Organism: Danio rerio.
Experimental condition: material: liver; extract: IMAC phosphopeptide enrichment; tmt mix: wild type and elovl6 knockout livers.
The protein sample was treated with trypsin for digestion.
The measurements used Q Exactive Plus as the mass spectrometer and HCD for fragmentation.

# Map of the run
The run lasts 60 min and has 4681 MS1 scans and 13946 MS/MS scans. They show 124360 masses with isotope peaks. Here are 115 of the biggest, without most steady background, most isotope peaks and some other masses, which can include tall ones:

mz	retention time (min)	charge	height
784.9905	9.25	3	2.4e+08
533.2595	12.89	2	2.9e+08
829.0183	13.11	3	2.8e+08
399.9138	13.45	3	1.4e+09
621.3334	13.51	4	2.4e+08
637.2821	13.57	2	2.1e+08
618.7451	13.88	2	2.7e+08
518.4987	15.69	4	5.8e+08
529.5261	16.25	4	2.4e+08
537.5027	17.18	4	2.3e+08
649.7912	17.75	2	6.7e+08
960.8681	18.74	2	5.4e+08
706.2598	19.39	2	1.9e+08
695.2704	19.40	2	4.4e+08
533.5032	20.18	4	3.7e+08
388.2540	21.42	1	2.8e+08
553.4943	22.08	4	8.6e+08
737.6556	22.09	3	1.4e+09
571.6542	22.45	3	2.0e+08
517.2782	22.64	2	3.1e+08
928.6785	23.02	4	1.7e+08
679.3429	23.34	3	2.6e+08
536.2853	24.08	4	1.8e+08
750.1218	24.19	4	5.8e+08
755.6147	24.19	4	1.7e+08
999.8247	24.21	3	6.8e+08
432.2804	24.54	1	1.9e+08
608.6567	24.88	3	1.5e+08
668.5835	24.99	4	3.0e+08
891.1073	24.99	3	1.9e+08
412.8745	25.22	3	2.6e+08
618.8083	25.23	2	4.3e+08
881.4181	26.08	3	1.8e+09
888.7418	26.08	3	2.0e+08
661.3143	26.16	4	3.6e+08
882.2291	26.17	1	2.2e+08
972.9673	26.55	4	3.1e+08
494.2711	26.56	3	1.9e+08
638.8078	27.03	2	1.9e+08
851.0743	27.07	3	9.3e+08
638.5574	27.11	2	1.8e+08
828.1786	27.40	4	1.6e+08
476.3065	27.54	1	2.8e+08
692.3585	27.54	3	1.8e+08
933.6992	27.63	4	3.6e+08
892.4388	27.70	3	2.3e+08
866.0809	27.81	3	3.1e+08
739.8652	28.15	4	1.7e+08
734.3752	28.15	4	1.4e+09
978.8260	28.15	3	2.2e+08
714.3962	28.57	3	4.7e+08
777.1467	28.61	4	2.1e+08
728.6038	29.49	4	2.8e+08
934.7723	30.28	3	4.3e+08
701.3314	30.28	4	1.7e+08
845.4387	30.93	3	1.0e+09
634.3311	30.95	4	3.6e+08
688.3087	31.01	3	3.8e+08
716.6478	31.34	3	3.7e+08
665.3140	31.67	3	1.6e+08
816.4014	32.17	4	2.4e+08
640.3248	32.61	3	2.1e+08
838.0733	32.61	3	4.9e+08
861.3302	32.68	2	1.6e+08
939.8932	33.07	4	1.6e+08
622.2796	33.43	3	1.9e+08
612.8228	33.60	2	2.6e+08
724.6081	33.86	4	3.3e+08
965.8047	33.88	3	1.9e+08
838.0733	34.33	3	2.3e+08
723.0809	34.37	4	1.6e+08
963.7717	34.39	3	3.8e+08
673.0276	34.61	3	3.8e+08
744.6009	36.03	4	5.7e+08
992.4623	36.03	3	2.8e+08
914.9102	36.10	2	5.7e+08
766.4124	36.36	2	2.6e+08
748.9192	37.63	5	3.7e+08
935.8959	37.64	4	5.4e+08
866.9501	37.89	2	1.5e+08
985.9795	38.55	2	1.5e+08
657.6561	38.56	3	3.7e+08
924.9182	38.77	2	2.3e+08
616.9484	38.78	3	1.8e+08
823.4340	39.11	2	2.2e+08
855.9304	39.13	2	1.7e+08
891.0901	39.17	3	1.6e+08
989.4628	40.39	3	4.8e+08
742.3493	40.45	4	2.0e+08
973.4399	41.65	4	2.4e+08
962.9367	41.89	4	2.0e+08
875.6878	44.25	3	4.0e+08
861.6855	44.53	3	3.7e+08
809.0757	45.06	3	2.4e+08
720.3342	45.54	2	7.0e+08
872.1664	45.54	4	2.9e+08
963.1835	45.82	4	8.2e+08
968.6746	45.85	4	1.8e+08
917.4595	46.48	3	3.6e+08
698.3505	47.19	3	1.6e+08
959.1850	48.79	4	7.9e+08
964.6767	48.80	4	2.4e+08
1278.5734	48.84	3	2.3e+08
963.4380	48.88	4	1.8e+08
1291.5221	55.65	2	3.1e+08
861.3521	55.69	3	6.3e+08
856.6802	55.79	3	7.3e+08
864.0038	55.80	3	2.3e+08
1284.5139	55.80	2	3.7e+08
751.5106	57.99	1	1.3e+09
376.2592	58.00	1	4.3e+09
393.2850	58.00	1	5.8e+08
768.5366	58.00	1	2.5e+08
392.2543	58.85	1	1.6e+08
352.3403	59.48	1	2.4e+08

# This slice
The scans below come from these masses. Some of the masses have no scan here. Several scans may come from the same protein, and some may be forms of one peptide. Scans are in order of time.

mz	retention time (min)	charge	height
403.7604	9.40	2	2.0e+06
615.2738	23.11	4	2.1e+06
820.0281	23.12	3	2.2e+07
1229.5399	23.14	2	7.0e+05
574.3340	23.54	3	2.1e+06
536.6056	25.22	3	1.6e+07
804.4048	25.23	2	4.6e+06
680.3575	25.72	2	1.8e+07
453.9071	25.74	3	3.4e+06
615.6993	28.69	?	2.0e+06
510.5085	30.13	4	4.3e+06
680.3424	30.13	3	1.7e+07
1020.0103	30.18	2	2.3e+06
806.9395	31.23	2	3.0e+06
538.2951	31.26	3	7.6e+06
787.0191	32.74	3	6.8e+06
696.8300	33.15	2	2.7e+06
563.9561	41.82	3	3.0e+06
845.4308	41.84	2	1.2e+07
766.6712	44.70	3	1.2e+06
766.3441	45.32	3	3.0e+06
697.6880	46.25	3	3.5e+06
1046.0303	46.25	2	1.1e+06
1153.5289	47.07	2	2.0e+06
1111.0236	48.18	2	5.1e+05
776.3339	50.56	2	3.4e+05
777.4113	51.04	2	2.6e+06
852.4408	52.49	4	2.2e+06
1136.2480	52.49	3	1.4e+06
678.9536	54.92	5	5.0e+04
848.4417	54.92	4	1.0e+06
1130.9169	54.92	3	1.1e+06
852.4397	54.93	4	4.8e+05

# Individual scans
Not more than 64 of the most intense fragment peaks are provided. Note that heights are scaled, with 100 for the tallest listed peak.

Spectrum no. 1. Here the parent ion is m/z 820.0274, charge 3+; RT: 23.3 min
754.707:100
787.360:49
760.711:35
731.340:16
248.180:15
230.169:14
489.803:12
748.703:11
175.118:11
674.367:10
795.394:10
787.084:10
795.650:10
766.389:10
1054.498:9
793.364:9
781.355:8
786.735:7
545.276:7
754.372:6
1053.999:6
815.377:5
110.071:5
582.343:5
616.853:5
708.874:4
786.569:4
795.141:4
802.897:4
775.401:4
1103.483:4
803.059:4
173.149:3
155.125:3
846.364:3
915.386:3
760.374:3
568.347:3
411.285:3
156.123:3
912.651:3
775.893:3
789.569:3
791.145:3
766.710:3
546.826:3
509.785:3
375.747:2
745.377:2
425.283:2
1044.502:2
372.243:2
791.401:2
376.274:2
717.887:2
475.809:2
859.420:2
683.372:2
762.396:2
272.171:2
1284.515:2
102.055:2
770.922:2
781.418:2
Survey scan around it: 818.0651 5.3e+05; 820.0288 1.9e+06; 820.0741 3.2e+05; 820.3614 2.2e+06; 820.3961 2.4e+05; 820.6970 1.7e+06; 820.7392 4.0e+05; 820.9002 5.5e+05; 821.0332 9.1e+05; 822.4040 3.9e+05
Fragment matches:
175.12	y1
545.28	y6
731.34	y8
846.36	y9
375.75	b2 2+
425.28	b3 2+
489.80	b4 2+
546.83	b6 2+
582.34	b7 2+
915.39	y10-H3PO4
616.85	b8-H3PO4 2+
674.37	b9-H3PO4 2+
815.38	b11-H3PO4 2+
787.36	precursor-H3PO4 3+
102.06	immonium E
230.17	intact tag
Peptide candidates:
1) (tmt)-YK(tmt)VEGGAS(ph)DS(ph)DGEGGGAQR, almost certain
Source protein: ATP-dependent RNA helicase DDX54 isoform X1 (ddx54, A0AC58JHA3)

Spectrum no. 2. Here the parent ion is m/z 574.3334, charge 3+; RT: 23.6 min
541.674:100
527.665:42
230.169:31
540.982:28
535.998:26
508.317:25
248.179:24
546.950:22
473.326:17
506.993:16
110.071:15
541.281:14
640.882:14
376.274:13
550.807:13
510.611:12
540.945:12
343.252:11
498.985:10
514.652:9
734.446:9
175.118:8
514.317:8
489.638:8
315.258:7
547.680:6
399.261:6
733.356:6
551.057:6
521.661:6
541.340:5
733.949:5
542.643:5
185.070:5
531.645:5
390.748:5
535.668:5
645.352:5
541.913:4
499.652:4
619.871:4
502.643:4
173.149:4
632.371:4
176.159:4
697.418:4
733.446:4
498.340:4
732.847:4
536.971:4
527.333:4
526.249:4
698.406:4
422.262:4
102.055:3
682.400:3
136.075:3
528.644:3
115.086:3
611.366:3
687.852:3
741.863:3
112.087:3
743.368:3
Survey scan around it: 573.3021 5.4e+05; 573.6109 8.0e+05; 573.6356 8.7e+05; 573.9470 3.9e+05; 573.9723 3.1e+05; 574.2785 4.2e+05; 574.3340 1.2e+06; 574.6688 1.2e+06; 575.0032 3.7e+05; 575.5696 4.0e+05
Fragment matches: none made
Peptide candidates: unknown

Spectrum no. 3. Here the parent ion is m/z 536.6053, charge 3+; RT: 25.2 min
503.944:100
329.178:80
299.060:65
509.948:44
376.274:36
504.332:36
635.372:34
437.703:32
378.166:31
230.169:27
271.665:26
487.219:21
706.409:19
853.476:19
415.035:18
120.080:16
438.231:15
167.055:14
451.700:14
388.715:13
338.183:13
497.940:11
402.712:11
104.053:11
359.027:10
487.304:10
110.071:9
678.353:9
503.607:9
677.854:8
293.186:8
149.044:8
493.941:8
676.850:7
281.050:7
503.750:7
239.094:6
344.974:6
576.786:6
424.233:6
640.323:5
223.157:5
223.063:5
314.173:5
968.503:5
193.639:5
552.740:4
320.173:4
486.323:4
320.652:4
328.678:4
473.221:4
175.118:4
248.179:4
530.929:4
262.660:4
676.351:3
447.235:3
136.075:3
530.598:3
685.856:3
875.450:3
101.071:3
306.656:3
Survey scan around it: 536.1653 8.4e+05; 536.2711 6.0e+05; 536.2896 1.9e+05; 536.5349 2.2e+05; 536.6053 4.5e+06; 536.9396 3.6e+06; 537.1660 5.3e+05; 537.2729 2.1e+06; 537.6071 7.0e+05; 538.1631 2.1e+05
Fragment matches:
376.27	y1
504.33	y2
635.37	y3
706.41	y4
853.48	y5
968.50	y6
193.64	b1 2+
320.65	b3 2+
378.17	b4 2+
451.70	b5 2+
487.22	b6 2+
552.74	b7 2+
486.32	y2-H2O
487.30	y2-NH3
271.67	b3-H3PO4 2+
329.18	b4-H3PO4 2+
402.71	b5-H3PO4 2+
875.45	b6-H3PO4
438.23	b6-H3PO4 2+
503.75	b7-H3PO4 2+
503.94	precursor-H3PO4 3+
530.60	precursor-H2O 3+
530.93	precursor-NH3 3+
101.07	immonium Q
104.05	immonium M
120.08	immonium F
230.17	intact tag
Peptide candidates:
1) (tmt)-RSS(ph)DFAMQK(tmt), more likely than not
2) (tmt)-RS(ph)SDFAMQK(tmt), less likely
Source protein: PDZ and LIM domain protein 2 (pdlim2, A0A8M3AVD9)

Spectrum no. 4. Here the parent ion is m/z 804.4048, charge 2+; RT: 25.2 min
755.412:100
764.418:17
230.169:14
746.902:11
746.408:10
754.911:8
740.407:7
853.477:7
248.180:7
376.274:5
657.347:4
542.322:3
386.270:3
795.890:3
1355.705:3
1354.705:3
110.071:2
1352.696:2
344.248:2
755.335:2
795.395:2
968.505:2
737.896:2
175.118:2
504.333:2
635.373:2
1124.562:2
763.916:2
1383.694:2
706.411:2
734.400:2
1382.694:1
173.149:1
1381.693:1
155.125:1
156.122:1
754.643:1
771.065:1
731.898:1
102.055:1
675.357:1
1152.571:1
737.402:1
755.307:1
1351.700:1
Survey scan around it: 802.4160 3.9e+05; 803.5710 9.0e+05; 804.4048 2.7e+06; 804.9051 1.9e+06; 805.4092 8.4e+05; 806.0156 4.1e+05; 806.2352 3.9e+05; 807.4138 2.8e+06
Fragment matches:
376.27	y1
504.33	y2
635.37	y3
706.41	y4
853.48	y5
968.51	y6
386.27	b1
1124.56	y8-H3PO4
542.32	b3-H3PO4
657.35	b4-H3PO4
755.41	precursor-H3PO4 2+
795.40	precursor-H2O 2+
795.89	precursor-NH3 2+
230.17	intact tag
Peptide candidates:
1) (tmt)-RSS(ph)DFAMQK(tmt), about even
2) (tmt)-RS(ph)SDFAMQK(tmt), about even
Source protein: PDZ and LIM domain protein 2 (pdlim2, A0A8M3AVD9)

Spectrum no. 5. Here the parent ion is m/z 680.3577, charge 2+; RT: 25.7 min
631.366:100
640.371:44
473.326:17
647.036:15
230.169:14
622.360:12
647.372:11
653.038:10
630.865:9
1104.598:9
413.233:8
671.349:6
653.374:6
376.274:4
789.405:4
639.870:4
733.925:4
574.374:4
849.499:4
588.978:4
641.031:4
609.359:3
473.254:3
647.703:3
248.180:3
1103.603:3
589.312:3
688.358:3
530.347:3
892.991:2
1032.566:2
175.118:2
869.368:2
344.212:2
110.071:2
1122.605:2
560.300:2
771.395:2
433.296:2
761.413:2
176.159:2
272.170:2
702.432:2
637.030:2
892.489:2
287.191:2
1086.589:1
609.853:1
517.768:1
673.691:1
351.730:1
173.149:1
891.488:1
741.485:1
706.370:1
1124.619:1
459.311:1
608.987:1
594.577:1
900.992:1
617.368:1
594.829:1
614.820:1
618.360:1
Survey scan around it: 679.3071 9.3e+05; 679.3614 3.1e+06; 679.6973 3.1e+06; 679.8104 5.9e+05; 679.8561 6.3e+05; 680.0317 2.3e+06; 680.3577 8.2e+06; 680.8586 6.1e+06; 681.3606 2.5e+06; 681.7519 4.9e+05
Fragment matches:
376.27	y1
473.33	y2
574.37	y3
702.43	y4
849.50	y5
287.19	b1
344.21	b2
413.23	b3-H3PO4
560.30	b4-H3PO4
688.36	b5-H3PO4
789.41	b6-H3PO4
869.37	b6-H2O
631.37	precursor-H3PO4 2+
671.35	precursor-H2O 2+
230.17	intact tag
Peptide candidates:
1) (tmt)-GGS(ph)FQTPK(tmt), almost certain
Source protein: Exocyst complex component 2 isoform X1 (exoc2, A0AC58I1H7)

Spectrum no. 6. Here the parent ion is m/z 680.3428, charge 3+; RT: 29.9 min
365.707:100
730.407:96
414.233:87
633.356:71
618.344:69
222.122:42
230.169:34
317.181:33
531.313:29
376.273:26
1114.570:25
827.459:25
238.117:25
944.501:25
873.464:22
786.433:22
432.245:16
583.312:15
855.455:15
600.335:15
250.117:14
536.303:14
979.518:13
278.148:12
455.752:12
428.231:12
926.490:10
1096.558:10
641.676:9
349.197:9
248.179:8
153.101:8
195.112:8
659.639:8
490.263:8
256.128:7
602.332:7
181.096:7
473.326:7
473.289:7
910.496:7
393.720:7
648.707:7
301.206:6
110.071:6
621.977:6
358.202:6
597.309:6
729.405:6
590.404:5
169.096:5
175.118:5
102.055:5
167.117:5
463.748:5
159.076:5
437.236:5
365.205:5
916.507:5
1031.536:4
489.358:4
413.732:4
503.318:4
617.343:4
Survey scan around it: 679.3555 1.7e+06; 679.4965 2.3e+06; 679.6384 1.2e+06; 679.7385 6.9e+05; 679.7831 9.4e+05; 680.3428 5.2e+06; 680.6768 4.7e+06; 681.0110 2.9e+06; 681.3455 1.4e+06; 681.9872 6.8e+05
Fragment matches:
376.27	y1
536.30	y2
633.36	y3
317.18	y3 2+
730.41	y4
365.71	y4 2+
827.46	y5
414.23	y5 2+
301.21	b1
432.25	b2
531.31	b3
618.34	b4
786.43	b6
873.46	b7
944.50	b8
1031.54	b9
910.50	y6-H3PO4
455.75	y6-H3PO4 2+
600.34	b4-H2O
855.46	b7-H2O
926.49	b8-H2O
1114.57	b10-H3PO4
503.32	a3
916.51	a8
159.08	internal AS
167.12	internal PP-CO
169.10	internal PA
195.11	internal PP
238.12	internal SPA-H2O
256.13	internal SPA
230.17	intact tag
Peptide candidates:
1) (tmt)-AMVSPASAST(ph)PPPC(cam)K(tmt), almost certain
Source protein: Eukaryotic translation initiation factor 4 gamma 1a (eif4g1a, A1L1W1)

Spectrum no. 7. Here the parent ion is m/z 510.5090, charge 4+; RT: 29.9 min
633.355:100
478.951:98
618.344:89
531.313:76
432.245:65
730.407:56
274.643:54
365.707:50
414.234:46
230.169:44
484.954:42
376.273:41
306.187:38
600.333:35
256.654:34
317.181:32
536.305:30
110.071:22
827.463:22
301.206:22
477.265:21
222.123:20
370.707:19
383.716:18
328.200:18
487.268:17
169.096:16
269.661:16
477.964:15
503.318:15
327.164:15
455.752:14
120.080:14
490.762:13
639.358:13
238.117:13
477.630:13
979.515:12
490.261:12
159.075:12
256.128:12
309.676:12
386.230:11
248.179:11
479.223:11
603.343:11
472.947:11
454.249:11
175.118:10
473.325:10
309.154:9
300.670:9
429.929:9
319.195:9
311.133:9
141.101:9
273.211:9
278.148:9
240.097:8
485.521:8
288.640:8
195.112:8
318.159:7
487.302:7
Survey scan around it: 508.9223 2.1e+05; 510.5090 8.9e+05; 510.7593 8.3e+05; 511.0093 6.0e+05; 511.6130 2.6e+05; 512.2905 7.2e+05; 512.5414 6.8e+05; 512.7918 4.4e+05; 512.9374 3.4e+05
Same neutral mass as scan 6, in a different charge state and at about the same time. The peaks in common include that scan's y1, y2, y3, y3 2+, y4, y4 2+, y5 and y5 2+.
Fragment matches:
376.27	y1
536.31	y2
633.36	y3
317.18	y3 2+
730.41	y4
365.71	y4 2+
827.46	y5
414.23	y5 2+
301.21	b1
432.25	b2
531.31	b3
618.34	b4
455.75	y6-H3PO4 2+
600.33	b4-H2O
273.21	a1
503.32	a3
141.10	internal PA-CO
159.08	internal AS
169.10	internal PA
195.11	internal PP
238.12	internal SPA-H2O
256.13	internal SPA
327.16	internal PASA
230.17	intact tag
Peptide candidates:
1) (tmt)-AMVSPASAST(ph)PPPC(cam)K(tmt), about even
2) (tmt)-AMVSPAS(ph)ASTPPPC(cam)K(tmt), less likely
3) (tmt)-AMVSPASAS(ph)TPPPC(cam)K(tmt), less likely
Source protein: Eukaryotic translation initiation factor 4 gamma 1a (eif4g1a, A1L1W1)

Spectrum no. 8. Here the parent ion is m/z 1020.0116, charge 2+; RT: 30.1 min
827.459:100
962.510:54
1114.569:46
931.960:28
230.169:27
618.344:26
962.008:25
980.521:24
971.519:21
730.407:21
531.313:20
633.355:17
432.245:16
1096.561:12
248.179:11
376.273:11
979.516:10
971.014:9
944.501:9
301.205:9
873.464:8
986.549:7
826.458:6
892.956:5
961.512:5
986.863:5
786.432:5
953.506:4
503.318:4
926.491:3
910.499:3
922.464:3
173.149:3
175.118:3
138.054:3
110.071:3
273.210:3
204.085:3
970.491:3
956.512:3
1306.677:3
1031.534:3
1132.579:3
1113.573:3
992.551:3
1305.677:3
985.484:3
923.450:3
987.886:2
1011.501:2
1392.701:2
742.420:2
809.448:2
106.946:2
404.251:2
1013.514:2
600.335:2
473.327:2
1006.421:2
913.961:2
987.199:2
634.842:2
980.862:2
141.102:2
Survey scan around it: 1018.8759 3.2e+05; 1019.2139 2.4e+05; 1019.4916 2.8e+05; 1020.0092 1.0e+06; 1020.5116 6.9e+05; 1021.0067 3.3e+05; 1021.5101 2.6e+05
The same neutral mass as scan 6, in a different charge state and at about the same time. Recurring here: that scan's b6, b7, b8, b9, y1, y3, y4 and y5.
Fragment matches:
376.27	y1
633.36	y3
730.41	y4
827.46	y5
301.21	b1
432.25	b2
531.31	b3
618.34	b4
786.43	b6
873.46	b7
944.50	b8
1031.53	b9
910.50	y6-H3PO4
600.34	b4-H2O
926.49	b8-H2O
1013.51	b9-H2O
1114.57	b10-H3PO4
273.21	a1
404.25	a2
503.32	a3
971.01	precursor-H3PO4 2+
230.17	intact tag
971.52	precursor-H3PO4 2+ isotope
Peptide candidates:
1) (tmt)-AMVSPASAST(ph)PPPC(cam)K(tmt), almost certain
Source protein: Eukaryotic translation initiation factor 4 gamma 1a (eif4g1a, A1L1W1)

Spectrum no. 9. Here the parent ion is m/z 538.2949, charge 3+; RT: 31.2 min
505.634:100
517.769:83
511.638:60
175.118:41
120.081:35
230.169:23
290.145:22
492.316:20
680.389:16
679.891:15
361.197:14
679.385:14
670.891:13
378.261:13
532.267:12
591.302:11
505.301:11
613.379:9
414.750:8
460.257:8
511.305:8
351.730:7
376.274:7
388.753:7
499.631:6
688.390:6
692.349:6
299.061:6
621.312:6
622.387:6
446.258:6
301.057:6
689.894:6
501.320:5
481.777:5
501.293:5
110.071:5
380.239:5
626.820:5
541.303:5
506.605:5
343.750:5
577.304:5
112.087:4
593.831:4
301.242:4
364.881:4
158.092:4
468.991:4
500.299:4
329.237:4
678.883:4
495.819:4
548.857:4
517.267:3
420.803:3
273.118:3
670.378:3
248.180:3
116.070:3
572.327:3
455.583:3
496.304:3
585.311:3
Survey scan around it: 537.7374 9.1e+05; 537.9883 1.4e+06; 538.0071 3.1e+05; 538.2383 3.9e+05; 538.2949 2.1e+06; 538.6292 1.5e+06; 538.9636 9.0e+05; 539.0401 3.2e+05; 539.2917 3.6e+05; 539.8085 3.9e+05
Fragment matches:
175.12	y1
290.15	y2
532.27	y4
329.24	b1
343.75	b2 2+
541.30	b5 2+
158.09	y1-NH3
273.12	y2-NH3
593.83	y8-H3PO4 2+
378.26	b3-H3PO4 2+
492.32	b5-H3PO4 2+
548.86	b6-H3PO4 2+
613.38	b7-H3PO4 2+
670.89	b8-H3PO4 2+
301.24	a1
505.63	precursor-H3PO4 3+
112.09	immonium R-NH3
230.17	intact tag
Peptide candidates:
1) (tmt)-VK(tmt)S(ph)IDLEDR, almost certain
Source protein: Acyl-CoA-binding domain-containing protein 5A (acbd5a, Q502L1)

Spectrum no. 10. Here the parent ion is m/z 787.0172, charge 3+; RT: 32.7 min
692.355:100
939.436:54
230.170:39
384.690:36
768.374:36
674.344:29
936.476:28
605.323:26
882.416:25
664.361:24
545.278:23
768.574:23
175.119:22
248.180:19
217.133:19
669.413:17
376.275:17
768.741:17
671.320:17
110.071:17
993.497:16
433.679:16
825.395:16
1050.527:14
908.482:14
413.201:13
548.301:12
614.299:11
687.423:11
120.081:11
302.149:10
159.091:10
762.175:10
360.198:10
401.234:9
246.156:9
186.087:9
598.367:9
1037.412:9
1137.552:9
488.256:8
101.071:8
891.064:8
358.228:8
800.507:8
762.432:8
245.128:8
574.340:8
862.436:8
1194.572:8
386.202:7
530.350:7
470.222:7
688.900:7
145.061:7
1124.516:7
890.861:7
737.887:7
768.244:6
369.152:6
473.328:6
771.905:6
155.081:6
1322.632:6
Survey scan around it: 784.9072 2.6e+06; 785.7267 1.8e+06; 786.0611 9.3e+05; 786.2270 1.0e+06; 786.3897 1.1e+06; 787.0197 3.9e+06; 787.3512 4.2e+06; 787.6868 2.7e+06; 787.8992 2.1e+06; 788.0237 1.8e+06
Fragment matches:
175.12	y1
246.16	y2
360.20	y3
488.26	y5
545.28	y6
433.68	y9 2+
1037.41	y12
401.23	b2
548.30	b3
605.32	b4
692.36	b5
936.48	b7
993.50	b8
1050.53	b9
1137.55	b10
1194.57	b11
1322.63	b12
614.30	y7-H3PO4
671.32	y8-H3PO4
768.37	y9-H3PO4
384.69	y9-H3PO4 2+
825.40	y10-H3PO4
413.20	y10-H3PO4 2+
882.42	y11-H3PO4
939.44	y12-H3PO4
470.22	y12-H3PO4 2+
1124.52	y14-H3PO4
674.34	b5-H2O
664.36	a5
908.48	a7
145.06	internal GS
155.08	internal GP
186.09	internal GQ
217.13	internal PF-CO
245.13	internal PF
302.15	internal PFG
101.07	immonium Q
120.08	immonium F
230.17	intact tag
Peptide candidates:
1) (tmt)-GNFGSPFGGSGQGGGPGS(ph)GGANAR, almost certain
Source protein: Heterogeneous nuclear ribonucleoprotein M (hnrnpm, F1R2E0)

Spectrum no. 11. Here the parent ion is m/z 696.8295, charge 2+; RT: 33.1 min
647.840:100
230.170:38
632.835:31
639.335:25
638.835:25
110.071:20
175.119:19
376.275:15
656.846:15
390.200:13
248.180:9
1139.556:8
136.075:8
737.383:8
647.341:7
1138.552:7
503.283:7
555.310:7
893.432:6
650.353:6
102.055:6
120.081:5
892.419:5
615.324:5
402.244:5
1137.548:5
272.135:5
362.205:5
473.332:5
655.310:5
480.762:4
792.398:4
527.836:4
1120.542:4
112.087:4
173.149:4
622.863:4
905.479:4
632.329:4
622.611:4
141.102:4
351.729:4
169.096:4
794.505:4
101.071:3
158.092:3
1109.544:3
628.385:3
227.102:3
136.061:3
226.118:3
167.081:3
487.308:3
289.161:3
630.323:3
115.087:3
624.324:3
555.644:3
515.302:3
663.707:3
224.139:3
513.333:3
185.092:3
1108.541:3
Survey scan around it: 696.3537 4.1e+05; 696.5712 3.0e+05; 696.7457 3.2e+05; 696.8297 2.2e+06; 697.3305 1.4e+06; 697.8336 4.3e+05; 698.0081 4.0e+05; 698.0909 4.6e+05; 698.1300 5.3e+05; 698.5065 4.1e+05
Fragment matches:
175.12	y1
289.16	y2
402.24	y3
390.20	b1
503.28	b2
650.35	b3
737.38	b4
158.09	y1-NH3
272.14	y2-NH3
792.40	y7-H3PO4
905.48	y8-H3PO4
893.43	b6-H3PO4
362.21	a1
647.84	precursor-H3PO4 2+
112.09	immonium R-NH3
120.08	immonium F
230.17	intact tag
Peptide candidates:
1) (tmt)-C(cam)IFSSS(ph)INR, about even
2) (tmt)-C(cam)IFSS(ph)SINR, about even
Source protein: Palmdelphin isoform X1 (palmdb, A0A8M2B9Y0)

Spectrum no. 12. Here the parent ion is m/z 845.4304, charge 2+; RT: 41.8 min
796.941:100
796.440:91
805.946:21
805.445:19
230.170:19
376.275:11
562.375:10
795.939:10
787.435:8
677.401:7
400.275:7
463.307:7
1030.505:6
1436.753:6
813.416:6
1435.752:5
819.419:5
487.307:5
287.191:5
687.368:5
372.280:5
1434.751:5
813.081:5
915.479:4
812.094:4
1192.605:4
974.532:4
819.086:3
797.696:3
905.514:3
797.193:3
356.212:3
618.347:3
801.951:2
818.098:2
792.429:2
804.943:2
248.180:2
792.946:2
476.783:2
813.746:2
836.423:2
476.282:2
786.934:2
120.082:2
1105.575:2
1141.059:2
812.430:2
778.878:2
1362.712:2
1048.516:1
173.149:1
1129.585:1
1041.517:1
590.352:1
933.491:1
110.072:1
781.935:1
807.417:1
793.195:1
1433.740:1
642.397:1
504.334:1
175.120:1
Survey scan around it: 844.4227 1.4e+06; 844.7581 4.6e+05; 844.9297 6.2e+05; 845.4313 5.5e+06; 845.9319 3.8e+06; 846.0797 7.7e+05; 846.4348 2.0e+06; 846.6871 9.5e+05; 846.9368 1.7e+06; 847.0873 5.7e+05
Fragment matches:
376.28	y1
463.31	y2
562.38	y3
677.40	y4
792.43	y5
905.51	y6
287.19	b1
400.28	b2
487.31	b3
618.35	b4
974.53	y7-H3PO4
1105.58	y8-H3PO4
1192.61	y9-H3PO4
687.37	b5-H3PO4
915.48	b7-H3PO4
1030.51	b8-H3PO4
372.28	a2
590.35	a4
796.44	precursor-H3PO4 2+
836.42	precursor-H2O 2+
230.17	intact tag
796.94	precursor-H3PO4 2+ isotope
Peptide candidates:
1) (tmt)-GISMS(ph)LDDVSK(tmt), almost certain
Source protein: Unconventional myosin-IXb isoform X1 (si:zfos-588f8.1, A0AB32TFS6)

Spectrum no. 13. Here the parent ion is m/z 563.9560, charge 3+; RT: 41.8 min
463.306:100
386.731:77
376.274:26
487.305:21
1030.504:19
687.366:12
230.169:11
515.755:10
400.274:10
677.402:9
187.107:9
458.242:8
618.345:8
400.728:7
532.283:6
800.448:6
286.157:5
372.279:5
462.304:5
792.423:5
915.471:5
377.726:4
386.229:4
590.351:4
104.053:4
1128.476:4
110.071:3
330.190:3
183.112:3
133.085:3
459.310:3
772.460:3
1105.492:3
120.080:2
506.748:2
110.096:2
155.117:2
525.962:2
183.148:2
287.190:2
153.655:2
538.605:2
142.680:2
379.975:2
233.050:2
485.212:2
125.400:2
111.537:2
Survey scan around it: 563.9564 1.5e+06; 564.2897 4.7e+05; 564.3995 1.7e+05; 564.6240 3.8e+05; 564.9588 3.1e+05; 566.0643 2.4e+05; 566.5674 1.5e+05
Same neutral mass as scan 12, in a different charge state and at about the same time. Shared peaks include scan 12's b1, b2, b3, b4, y1, y2, y4 and y5.
Fragment matches:
376.27	y1
463.31	y2
677.40	y4
792.42	y5
287.19	b1
400.27	b2
487.31	b3
618.35	b4
1128.48	b8
687.37	b5-H3PO4
800.45	b6-H3PO4
915.47	b7-H3PO4
1030.50	b8-H3PO4
372.28	a2
459.31	a3
590.35	a4
187.11	internal VS
104.05	immonium M
230.17	intact tag
Peptide candidates:
1) (tmt)-GISMS(ph)LDDVSK(tmt), almost certain
Source protein: Unconventional myosin-IXb isoform X1 (si:zfos-588f8.1, A0AB32TFS6)

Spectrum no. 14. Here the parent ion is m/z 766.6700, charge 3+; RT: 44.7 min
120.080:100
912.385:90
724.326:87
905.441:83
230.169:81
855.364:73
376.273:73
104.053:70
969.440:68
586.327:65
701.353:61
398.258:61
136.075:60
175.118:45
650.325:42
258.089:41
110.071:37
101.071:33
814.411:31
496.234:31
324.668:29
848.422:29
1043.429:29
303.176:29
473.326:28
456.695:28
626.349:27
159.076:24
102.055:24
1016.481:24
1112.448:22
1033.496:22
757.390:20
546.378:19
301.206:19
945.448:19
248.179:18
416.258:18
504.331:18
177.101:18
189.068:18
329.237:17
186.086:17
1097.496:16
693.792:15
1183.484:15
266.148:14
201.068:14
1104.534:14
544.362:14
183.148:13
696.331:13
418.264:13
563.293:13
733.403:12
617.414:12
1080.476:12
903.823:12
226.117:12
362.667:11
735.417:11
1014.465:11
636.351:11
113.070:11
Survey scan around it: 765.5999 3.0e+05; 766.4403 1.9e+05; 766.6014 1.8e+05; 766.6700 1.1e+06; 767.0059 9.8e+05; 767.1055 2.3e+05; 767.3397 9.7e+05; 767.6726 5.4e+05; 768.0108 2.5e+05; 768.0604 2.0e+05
Fragment matches:
175.12	y1
303.18	y2
416.26	y3
563.29	y4
650.33	y5
969.44	y8
1097.50	y9
329.24	b1
496.23	b2
724.33	b4
855.36	b5
912.39	b6
1043.43	b7
586.33	y5-CH4SO
701.35	y6-CH4SO
848.42	y7-CH4SO
905.44	y8-CH4SO
1033.50	y9-CH4SO
1080.48	y9-NH3
1104.53	y10-CH4SO
398.26	b2-H3PO4
626.35	b4-H3PO4
757.39	b5-H3PO4
814.41	b6-H3PO4
945.45	b7-H3PO4
1112.45	b8-H2O
1183.48	b9-H2O
696.33	a4
159.08	internal SA
186.09	internal QG
189.07	internal MG
101.07	immonium Q
104.05	immonium M
120.08	immonium F
230.17	intact tag
Peptide candidates:
1) (tmt)-VS(ph)PMMGMSAQGFN(deam)SM(ox)IQR, highly likely
Source protein: Epsin-2 isoform X1 (epn2, A0AC58J3E6)

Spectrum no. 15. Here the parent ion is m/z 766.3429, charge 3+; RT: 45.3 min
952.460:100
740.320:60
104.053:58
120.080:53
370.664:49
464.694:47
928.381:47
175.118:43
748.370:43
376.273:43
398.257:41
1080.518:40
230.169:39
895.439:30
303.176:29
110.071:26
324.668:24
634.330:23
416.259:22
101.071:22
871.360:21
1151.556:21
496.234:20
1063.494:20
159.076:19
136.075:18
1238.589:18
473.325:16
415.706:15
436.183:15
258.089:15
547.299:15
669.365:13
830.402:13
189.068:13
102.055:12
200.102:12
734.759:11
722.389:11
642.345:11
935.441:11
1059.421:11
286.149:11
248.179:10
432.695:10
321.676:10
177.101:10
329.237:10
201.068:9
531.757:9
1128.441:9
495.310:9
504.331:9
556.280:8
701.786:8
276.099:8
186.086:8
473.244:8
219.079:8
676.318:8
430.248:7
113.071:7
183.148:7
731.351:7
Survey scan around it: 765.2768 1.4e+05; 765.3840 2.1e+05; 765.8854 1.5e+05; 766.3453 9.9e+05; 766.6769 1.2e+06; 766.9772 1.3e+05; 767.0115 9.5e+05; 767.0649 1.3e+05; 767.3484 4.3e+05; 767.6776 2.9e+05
Relative to scan 14, this peptide measures about 0.98 Da lighter. Recurring here: scan 14's b1, b2, y1, y2 and y3.
Fragment matches:
175.12	y1
303.18	y2
416.26	y3
547.30	y4
634.33	y5
748.37	y6
895.44	y7
952.46	y8
1080.52	y9
1151.56	y10
1238.59	y11
329.24	b1
496.23	b2
740.32	b4
871.36	b5
928.38	b6
1059.42	b7
286.15	y2-NH3
731.35	y6-NH3
935.44	y8-NH3
1063.49	y9-NH3
531.76	y9-H2O 2+
676.32	y12-H2O 2+
398.26	b2-H3PO4
495.31	b3-H3PO4
642.35	b4-H3PO4
830.40	b6-H3PO4
1128.44	b8-H2O
159.08	internal SA
186.09	internal QG
189.07	internal MG
200.10	internal AQ
201.07	internal MS-H2O
219.08	internal MS
258.09	internal GMS-H2O
276.10	internal GMS
101.07	immonium Q
104.05	immonium M
120.08	immonium F
230.17	intact tag
Peptide candidates:
1) (tmt)-VS(ph)PM(ox)MGMSAQGFNSMIQR, almost certain
Source protein: Epsin-2 isoform X1 (epn2, A0AC58J3E6)

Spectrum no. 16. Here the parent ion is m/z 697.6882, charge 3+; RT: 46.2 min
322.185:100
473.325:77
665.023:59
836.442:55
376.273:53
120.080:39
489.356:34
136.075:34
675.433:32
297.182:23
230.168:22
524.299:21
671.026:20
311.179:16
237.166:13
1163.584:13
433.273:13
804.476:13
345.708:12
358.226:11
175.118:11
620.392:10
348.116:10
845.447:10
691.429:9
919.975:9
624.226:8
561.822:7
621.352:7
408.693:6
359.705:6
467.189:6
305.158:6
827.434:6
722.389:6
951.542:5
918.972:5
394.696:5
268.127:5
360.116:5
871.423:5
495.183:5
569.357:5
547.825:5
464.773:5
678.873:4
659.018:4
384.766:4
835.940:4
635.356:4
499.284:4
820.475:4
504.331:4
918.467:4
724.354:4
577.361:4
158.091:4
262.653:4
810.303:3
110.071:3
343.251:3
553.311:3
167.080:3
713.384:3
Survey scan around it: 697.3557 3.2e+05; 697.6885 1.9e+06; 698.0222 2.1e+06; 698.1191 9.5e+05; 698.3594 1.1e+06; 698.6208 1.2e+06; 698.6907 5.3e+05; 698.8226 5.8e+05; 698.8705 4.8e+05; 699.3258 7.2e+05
Fragment matches:
175.12	y1
322.19	y2
724.35	y6
871.42	y7
343.25	b1
158.09	y1-NH3
305.16	y2-NH3
569.36	b3-NH3
433.27	b6-H3PO4 2+
561.82	b8-H3PO4 2+
635.36	b9-H3PO4 2+
678.87	b10-H3PO4 2+
722.39	b11-H3PO4 2+
836.44	b13-H3PO4 2+
665.02	precursor-H3PO4 3+
120.08	immonium F
230.17	intact tag
Peptide candidates:
1) (tmt)-LSRPLS(ph)QEFSSLDFR, almost certain
Source protein: PDZ and LIM domain protein 2 (pdlim2, A0A8M3AVD9)

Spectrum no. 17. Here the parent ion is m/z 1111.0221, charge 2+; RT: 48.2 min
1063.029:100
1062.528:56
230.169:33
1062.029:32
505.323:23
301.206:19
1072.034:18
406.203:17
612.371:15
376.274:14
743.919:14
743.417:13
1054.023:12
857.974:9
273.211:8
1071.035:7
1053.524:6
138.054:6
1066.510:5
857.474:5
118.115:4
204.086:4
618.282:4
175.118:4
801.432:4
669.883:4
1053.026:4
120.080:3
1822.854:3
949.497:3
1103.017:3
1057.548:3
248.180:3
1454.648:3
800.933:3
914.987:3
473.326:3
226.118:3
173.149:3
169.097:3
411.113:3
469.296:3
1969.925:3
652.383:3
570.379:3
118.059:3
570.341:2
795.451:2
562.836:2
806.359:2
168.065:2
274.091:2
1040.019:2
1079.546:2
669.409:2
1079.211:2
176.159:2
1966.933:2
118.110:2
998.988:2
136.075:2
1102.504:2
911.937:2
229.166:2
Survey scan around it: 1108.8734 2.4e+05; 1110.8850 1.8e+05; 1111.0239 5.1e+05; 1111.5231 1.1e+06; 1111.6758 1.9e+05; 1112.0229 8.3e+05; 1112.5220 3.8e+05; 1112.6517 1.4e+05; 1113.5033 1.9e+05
Fragment matches:
175.12	y1
406.20	y4
618.28	y6
806.36	y8
1066.51	y10
301.21	b1
469.30	b3
570.34	b4
669.41	b5
1454.65	y14-H3PO4
1822.85	y18-H3PO4
911.94	y18-H3PO4 2+
795.45	b7-H3PO4
1057.55	b9-H3PO4
273.21	a1
1062.03	precursor-H3PO4 2+
1102.50	precursor-NH3 2+
120.08	immonium F
230.17	intact tag
1062.53	precursor-H3PO4 2+ isotope
1063.03	precursor-H3PO4 2+ 2nd isotope
Peptide candidates:
1) (tmt)-APATVGS(ph)FDLFSTPN(deam)GSSR, highly likely
Source protein: Epsin-2 isoform X1 (epn2, A0AC58J3E6)

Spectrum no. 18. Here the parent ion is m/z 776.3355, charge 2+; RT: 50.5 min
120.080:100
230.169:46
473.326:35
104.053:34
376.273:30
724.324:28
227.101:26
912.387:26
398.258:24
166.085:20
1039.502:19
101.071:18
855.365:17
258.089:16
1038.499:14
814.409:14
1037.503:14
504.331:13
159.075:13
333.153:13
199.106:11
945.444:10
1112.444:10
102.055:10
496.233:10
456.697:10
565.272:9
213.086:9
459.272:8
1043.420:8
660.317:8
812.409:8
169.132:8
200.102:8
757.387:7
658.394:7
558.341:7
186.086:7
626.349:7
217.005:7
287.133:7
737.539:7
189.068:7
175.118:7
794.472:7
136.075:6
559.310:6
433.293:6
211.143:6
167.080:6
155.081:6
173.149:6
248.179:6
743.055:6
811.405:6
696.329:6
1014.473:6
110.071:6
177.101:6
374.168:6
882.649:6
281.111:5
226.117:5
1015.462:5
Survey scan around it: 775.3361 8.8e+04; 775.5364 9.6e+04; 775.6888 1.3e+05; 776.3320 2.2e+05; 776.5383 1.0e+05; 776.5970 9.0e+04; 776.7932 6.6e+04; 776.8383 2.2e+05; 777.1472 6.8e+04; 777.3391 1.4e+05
Compared with scan 14, the neutral mass is about 746.33 Da lighter. Shared peaks include that scan's b2, b4, b5, b6 and b7.
Fragment matches:
166.09	y1
496.23	b2
724.32	b4
855.37	b5
912.39	b6
1043.42	b7
333.15	y3-H2O
398.26	b2-H3PO4
626.35	b4-H3PO4
757.39	b5-H3PO4
814.41	b6-H3PO4
945.44	b7-H3PO4
1112.44	b8-H2O
696.33	a4
287.13	internal SAQ
101.07	immonium Q
104.05	immonium M
120.08	immonium F
230.17	intact tag
Peptide candidates:
1) (tmt)-VS(ph)PMMGMSAQGF, almost certain
Source protein: Epsin-2 isoform X1 (epn2, A0AC58J3E6)

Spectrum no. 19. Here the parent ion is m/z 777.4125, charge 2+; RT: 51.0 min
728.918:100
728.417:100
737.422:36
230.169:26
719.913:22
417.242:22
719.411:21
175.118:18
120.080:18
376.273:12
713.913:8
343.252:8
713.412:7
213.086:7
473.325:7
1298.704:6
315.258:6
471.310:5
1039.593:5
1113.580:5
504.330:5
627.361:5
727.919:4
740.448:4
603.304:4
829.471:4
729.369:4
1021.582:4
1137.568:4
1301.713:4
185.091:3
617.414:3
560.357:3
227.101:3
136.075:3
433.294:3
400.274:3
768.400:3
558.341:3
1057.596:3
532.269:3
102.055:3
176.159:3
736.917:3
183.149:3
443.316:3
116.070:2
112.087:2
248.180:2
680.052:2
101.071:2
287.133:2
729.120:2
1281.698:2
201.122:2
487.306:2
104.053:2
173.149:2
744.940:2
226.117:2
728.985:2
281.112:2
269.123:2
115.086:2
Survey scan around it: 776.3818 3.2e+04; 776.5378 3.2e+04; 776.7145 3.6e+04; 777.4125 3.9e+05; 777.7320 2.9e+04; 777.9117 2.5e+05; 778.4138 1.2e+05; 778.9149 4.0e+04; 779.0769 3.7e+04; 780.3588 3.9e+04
Fragment matches:
175.12	y1
417.24	y3
532.27	y4
603.30	y5
829.47	y7
343.25	b1
400.27	b2
471.31	b3
558.34	b4
1137.57	b9
287.13	y2-NH3
1113.58	y11-H3PO4
627.36	b5-H3PO4
740.45	b6-H3PO4
1039.59	b9-H3PO4
315.26	a1
443.32	a3
728.42	precursor-H3PO4 2+
768.40	precursor-H2O 2+
102.06	immonium E
112.09	immonium R-NH3
230.17	intact tag
728.92	precursor-H3PO4 2+ isotope
Peptide candidates:
1) (tmt)-LGASS(ph)LLADIER, highly likely
Source protein: Deoxyribose-phosphate aldolase (dera, Q5XJS7)

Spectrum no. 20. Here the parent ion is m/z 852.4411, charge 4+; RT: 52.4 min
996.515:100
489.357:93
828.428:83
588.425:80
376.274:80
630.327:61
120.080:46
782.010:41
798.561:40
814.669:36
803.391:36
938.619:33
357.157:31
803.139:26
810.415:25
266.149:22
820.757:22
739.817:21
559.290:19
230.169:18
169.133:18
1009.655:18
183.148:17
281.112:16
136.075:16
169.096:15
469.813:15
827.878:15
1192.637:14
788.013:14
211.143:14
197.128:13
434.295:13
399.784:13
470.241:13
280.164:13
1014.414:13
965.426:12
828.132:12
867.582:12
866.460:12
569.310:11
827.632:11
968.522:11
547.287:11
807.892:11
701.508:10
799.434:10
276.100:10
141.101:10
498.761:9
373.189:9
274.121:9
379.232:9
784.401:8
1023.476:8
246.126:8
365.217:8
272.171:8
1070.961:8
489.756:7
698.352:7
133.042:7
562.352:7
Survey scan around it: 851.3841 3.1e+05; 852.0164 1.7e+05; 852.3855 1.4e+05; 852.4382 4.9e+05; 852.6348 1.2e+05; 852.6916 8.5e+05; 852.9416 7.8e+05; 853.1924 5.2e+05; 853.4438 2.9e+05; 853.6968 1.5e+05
Fragment matches:
376.27	y1
489.36	y2
588.43	y3
701.51	y4
798.56	y5
399.78	y5 2+
559.29	b3
630.33	b4
828.43	b6
996.52	b8
1192.64	b10
867.58	y6-H3PO4
434.30	y6-H3PO4 2+
938.62	y7-H3PO4
469.81	y7-H3PO4 2+
1009.66	y8-H3PO4
784.40	y12-NH3 2+
810.42	b6-H2O
968.52	a8
141.10	internal AP-CO
169.10	internal AP
169.13	internal PV-CO
183.15	internal PI-CO
197.13	internal PV
211.14	internal PI
246.13	internal C(cam)L-CO
266.15	internal PAP
274.12	internal C(cam)L
276.10	internal M(ox)Q
357.16	internal PVC(cam)
365.22	internal PAPV
373.19	internal VC(cam)L
470.24	internal PVC(cam)L
569.31	internal PVC(cam)LV
698.35	internal PVC(cam)LVE
133.04	immonium C(cam)
230.17	intact tag
Peptide candidates:
1) (tmt)-AEEAPTPAPVC(cam)LVEETTM(ox)QAAS(ph)PIVLK(tmt), almost certain
Source protein: Eukaryotic translation initiation factor 4 gamma 1a (eif4g1a, A1L1W1)

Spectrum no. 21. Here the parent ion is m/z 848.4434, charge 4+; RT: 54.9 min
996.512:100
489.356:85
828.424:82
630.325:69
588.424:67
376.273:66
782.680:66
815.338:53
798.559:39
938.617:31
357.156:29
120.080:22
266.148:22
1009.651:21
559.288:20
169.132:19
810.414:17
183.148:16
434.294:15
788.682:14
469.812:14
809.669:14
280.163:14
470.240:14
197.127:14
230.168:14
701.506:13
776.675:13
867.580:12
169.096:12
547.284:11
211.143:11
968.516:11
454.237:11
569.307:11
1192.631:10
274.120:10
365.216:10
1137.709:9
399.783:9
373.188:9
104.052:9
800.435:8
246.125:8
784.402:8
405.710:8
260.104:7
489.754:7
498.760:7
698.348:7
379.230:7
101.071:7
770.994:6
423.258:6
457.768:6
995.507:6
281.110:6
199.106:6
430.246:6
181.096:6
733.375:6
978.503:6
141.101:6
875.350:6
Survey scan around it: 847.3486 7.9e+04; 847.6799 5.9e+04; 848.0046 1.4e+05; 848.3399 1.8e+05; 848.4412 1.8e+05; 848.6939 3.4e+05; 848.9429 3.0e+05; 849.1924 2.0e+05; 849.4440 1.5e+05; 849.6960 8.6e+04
Against scan 20, the neutral mass is about 15.99 Da lighter. Recurring here: scan 20's b8, b10, y1, y2, y3, y4, y5 and y5 2+.
Fragment matches:
376.27	y1
489.36	y2
588.42	y3
701.51	y4
798.56	y5
399.78	y5 2+
430.25	b2
559.29	b3
630.33	b4
828.42	b6
996.51	b8
1192.63	b10
867.58	y6-H3PO4
434.29	y6-H3PO4 2+
938.62	y7-H3PO4
469.81	y7-H3PO4 2+
1009.65	y8-H3PO4
1137.71	y9-H3PO4
810.41	b6-H2O
978.50	b8-H2O
800.44	a6
968.52	a8
141.10	internal AP-CO
169.10	internal AP
169.13	internal PV-CO
181.10	internal PT-H2O
183.15	internal PI-CO
197.13	internal PV
199.11	internal PT
211.14	internal PI
246.13	internal C(cam)L-CO
260.10	internal VC(cam)
266.15	internal PAP
274.12	internal C(cam)L
357.16	internal PVC(cam)
365.22	internal PAPV
373.19	internal VC(cam)L
470.24	internal PVC(cam)L
569.31	internal PVC(cam)LV
698.35	internal PVC(cam)LVE
101.07	immonium Q
104.05	immonium M
230.17	intact tag
Peptide candidates:
1) (tmt)-AEEAPTPAPVC(cam)LVEETTMQAAS(ph)PIVLK(tmt), almost certain
Source protein: Eukaryotic translation initiation factor 4 gamma 1a (eif4g1a, A1L1W1)

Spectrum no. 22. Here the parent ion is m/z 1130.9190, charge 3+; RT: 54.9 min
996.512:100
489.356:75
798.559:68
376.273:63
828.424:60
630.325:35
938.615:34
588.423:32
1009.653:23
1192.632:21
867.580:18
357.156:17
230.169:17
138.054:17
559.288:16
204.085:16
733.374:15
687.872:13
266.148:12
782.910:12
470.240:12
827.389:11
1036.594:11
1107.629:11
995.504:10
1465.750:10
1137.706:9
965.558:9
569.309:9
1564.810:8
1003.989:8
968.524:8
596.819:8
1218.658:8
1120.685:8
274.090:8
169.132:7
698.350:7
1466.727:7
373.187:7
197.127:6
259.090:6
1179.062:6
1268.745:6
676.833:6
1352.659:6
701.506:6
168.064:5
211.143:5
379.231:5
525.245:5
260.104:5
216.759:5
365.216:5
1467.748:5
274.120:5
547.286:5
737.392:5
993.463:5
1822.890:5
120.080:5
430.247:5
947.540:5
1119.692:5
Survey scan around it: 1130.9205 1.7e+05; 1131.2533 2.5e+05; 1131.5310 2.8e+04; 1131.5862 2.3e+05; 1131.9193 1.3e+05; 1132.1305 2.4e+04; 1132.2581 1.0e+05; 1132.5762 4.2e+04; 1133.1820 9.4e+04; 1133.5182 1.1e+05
The same neutral mass as scan 21, in a different charge state and at about the same time. Recurring here: scan 21's b6, b8, b10, y1, y2, y3, y4 and y5.
Fragment matches:
376.27	y1
489.36	y2
588.42	y3
701.51	y4
798.56	y5
965.56	y6
1036.59	y7
1107.63	y8
430.25	b2
559.29	b3
630.33	b4
828.42	b6
996.51	b8
1192.63	b10
1352.66	b11
1465.75	b12
1564.81	b13
1822.89	b15
867.58	y6-H3PO4
947.54	y6-H2O
938.62	y7-H3PO4
1009.65	y8-H3PO4
1137.71	y9-H3PO4
1218.66	y9-NH3
1268.75	y10-H3PO4
968.52	a8
169.13	internal PV-CO
197.13	internal PV
211.14	internal PI
259.09	internal EE
260.10	internal VC(cam)
266.15	internal PAP
274.12	internal C(cam)L
357.16	internal PVC(cam)
365.22	internal PAPV
373.19	internal VC(cam)L
470.24	internal PVC(cam)L
525.25	internal PAPVC(cam)
569.31	internal PVC(cam)LV
698.35	internal PVC(cam)LVE
230.17	intact tag
Peptide candidates:
1) (tmt)-AEEAPTPAPVC(cam)LVEETTMQAAS(ph)PIVLK(tmt), almost certain
Source protein: Eukaryotic translation initiation factor 4 gamma 1a (eif4g1a, A1L1W1)

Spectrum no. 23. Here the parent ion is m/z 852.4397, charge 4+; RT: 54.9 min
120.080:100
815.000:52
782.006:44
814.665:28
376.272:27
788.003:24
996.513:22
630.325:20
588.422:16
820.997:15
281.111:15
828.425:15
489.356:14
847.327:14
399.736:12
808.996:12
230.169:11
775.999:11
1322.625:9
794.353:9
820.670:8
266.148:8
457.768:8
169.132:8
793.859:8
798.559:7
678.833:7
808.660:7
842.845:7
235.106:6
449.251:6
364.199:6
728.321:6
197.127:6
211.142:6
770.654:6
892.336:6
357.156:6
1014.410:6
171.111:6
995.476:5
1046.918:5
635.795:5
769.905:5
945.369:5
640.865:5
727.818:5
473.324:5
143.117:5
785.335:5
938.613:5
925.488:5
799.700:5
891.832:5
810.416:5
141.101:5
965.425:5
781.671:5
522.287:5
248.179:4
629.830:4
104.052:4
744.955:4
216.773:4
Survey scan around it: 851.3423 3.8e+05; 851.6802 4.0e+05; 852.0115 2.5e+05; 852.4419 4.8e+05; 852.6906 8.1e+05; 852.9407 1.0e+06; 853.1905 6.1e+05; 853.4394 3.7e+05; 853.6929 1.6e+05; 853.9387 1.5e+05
Same precursor as scan 20, but 3 min later. Shared peaks include scan 20's b4, b6, b8, y1, y2, y3 and y5.
Fragment matches:
376.27	y1
489.36	y2
588.42	y3
798.56	y5
630.33	b4
828.43	b6
996.51	b8
938.61	y7-H3PO4
810.42	b6-H2O
104.05	immonium M
230.17	intact tag
Peptide candidates:
1) (tmt)-AEEAPTPAPVC(cam)LVEETTM(ox)QAAS(ph)PIVLK(tmt), highly likely
Source protein: Eukaryotic translation initiation factor 4 gamma 1a (eif4g1a, A1L1W1)

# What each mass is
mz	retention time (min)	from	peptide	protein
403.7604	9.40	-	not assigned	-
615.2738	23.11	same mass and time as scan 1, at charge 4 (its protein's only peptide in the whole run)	(tmt)-YK(tmt)VEGGAS(ph)DS(ph)DGEGGGAQR	ddx54 (rests on one peptide)
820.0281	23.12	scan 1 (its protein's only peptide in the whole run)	(tmt)-YK(tmt)VEGGAS(ph)DS(ph)DGEGGGAQR	ddx54 (rests on one peptide)
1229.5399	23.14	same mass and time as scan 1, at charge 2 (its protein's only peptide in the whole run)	(tmt)-YK(tmt)VEGGAS(ph)DS(ph)DGEGGGAQR	ddx54 (rests on one peptide)
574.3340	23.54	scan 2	not assigned	-
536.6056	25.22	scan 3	(tmt)-RSS(ph)DFAMQK(tmt) (site uncertain)	pdlim2
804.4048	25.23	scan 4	(tmt)-RSS(ph)DFAMQK(tmt) (site uncertain)	pdlim2
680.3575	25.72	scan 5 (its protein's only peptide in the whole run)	(tmt)-GGS(ph)FQTPK(tmt)	exoc2 (rests on one peptide)
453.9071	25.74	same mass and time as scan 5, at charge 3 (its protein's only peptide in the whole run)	(tmt)-GGS(ph)FQTPK(tmt)	exoc2 (rests on one peptide)
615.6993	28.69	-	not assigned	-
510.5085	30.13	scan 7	(tmt)-AMVSPASAST(ph)PPPC(cam)K(tmt) (site uncertain)	eif4g1a
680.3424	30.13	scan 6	(tmt)-AMVSPASAST(ph)PPPC(cam)K(tmt)	eif4g1a
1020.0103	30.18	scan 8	(tmt)-AMVSPASAST(ph)PPPC(cam)K(tmt)	eif4g1a
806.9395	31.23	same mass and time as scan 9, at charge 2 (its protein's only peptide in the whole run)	(tmt)-VK(tmt)S(ph)IDLEDR	acbd5a (rests on one peptide)
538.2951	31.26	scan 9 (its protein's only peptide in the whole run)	(tmt)-VK(tmt)S(ph)IDLEDR	acbd5a (rests on one peptide)
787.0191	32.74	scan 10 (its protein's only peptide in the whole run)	(tmt)-GNFGSPFGGSGQGGGPGS(ph)GGANAR	hnrnpm (rests on one peptide)
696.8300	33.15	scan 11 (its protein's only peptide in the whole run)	(tmt)-C(cam)IFSSS(ph)INR (site uncertain)	palmdb (rests on one peptide)
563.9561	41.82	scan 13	(tmt)-GISMS(ph)LDDVSK(tmt)	si:zfos-588f8.1
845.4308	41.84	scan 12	(tmt)-GISMS(ph)LDDVSK(tmt)	si:zfos-588f8.1
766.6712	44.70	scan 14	(tmt)-VS(ph)PMMGMSAQGFN(deam)SM(ox)IQR	epn2
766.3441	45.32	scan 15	(tmt)-VS(ph)PM(ox)MGMSAQGFNSMIQR	epn2
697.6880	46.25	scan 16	(tmt)-LSRPLS(ph)QEFSSLDFR	pdlim2
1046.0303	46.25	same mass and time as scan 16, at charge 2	(tmt)-LSRPLS(ph)QEFSSLDFR	pdlim2
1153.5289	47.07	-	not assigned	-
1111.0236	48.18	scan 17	(tmt)-APATVGS(ph)FDLFSTPN(deam)GSSR	epn2
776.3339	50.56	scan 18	(tmt)-VS(ph)PMMGMSAQGF	epn2
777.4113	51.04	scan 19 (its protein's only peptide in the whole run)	(tmt)-LGASS(ph)LLADIER	dera (rests on one peptide)
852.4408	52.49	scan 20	(tmt)-AEEAPTPAPVC(cam)LVEETTM(ox)QAAS(ph)PIVLK(tmt)	eif4g1a
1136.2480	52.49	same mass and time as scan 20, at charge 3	(tmt)-AEEAPTPAPVC(cam)LVEETTM(ox)QAAS(ph)PIVLK(tmt)	eif4g1a
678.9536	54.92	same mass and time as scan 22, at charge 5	(tmt)-AEEAPTPAPVC(cam)LVEETTMQAAS(ph)PIVLK(tmt)	eif4g1a
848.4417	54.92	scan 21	(tmt)-AEEAPTPAPVC(cam)LVEETTMQAAS(ph)PIVLK(tmt)	eif4g1a
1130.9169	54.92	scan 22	(tmt)-AEEAPTPAPVC(cam)LVEETTMQAAS(ph)PIVLK(tmt)	eif4g1a
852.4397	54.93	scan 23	(tmt)-AEEAPTPAPVC(cam)LVEETTM(ox)QAAS(ph)PIVLK(tmt)	eif4g1a

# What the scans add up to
- Scans 3, 4 and 16: 2 peptides of PDZ and LIM domain protein 2 (pdlim2, A0A8M3AVD9). These scans cover residues 172-186 and 217-225 of its 364 residues.
- Scans 6, 7, 8, 20, 21, 22 and 23: 2 peptides of Eukaryotic translation initiation factor 4 gamma 1a (eif4g1a, A1L1W1). These scans cover residues 261-275 and 472-498 of its 1585 residues.
- Scans 14, 15, 17 and 18: 3 peptides of Epsin-2 isoform X1 (epn2, A0AC58J3E6). These scans cover residues 378-396 and 515-532 of its 602 residues.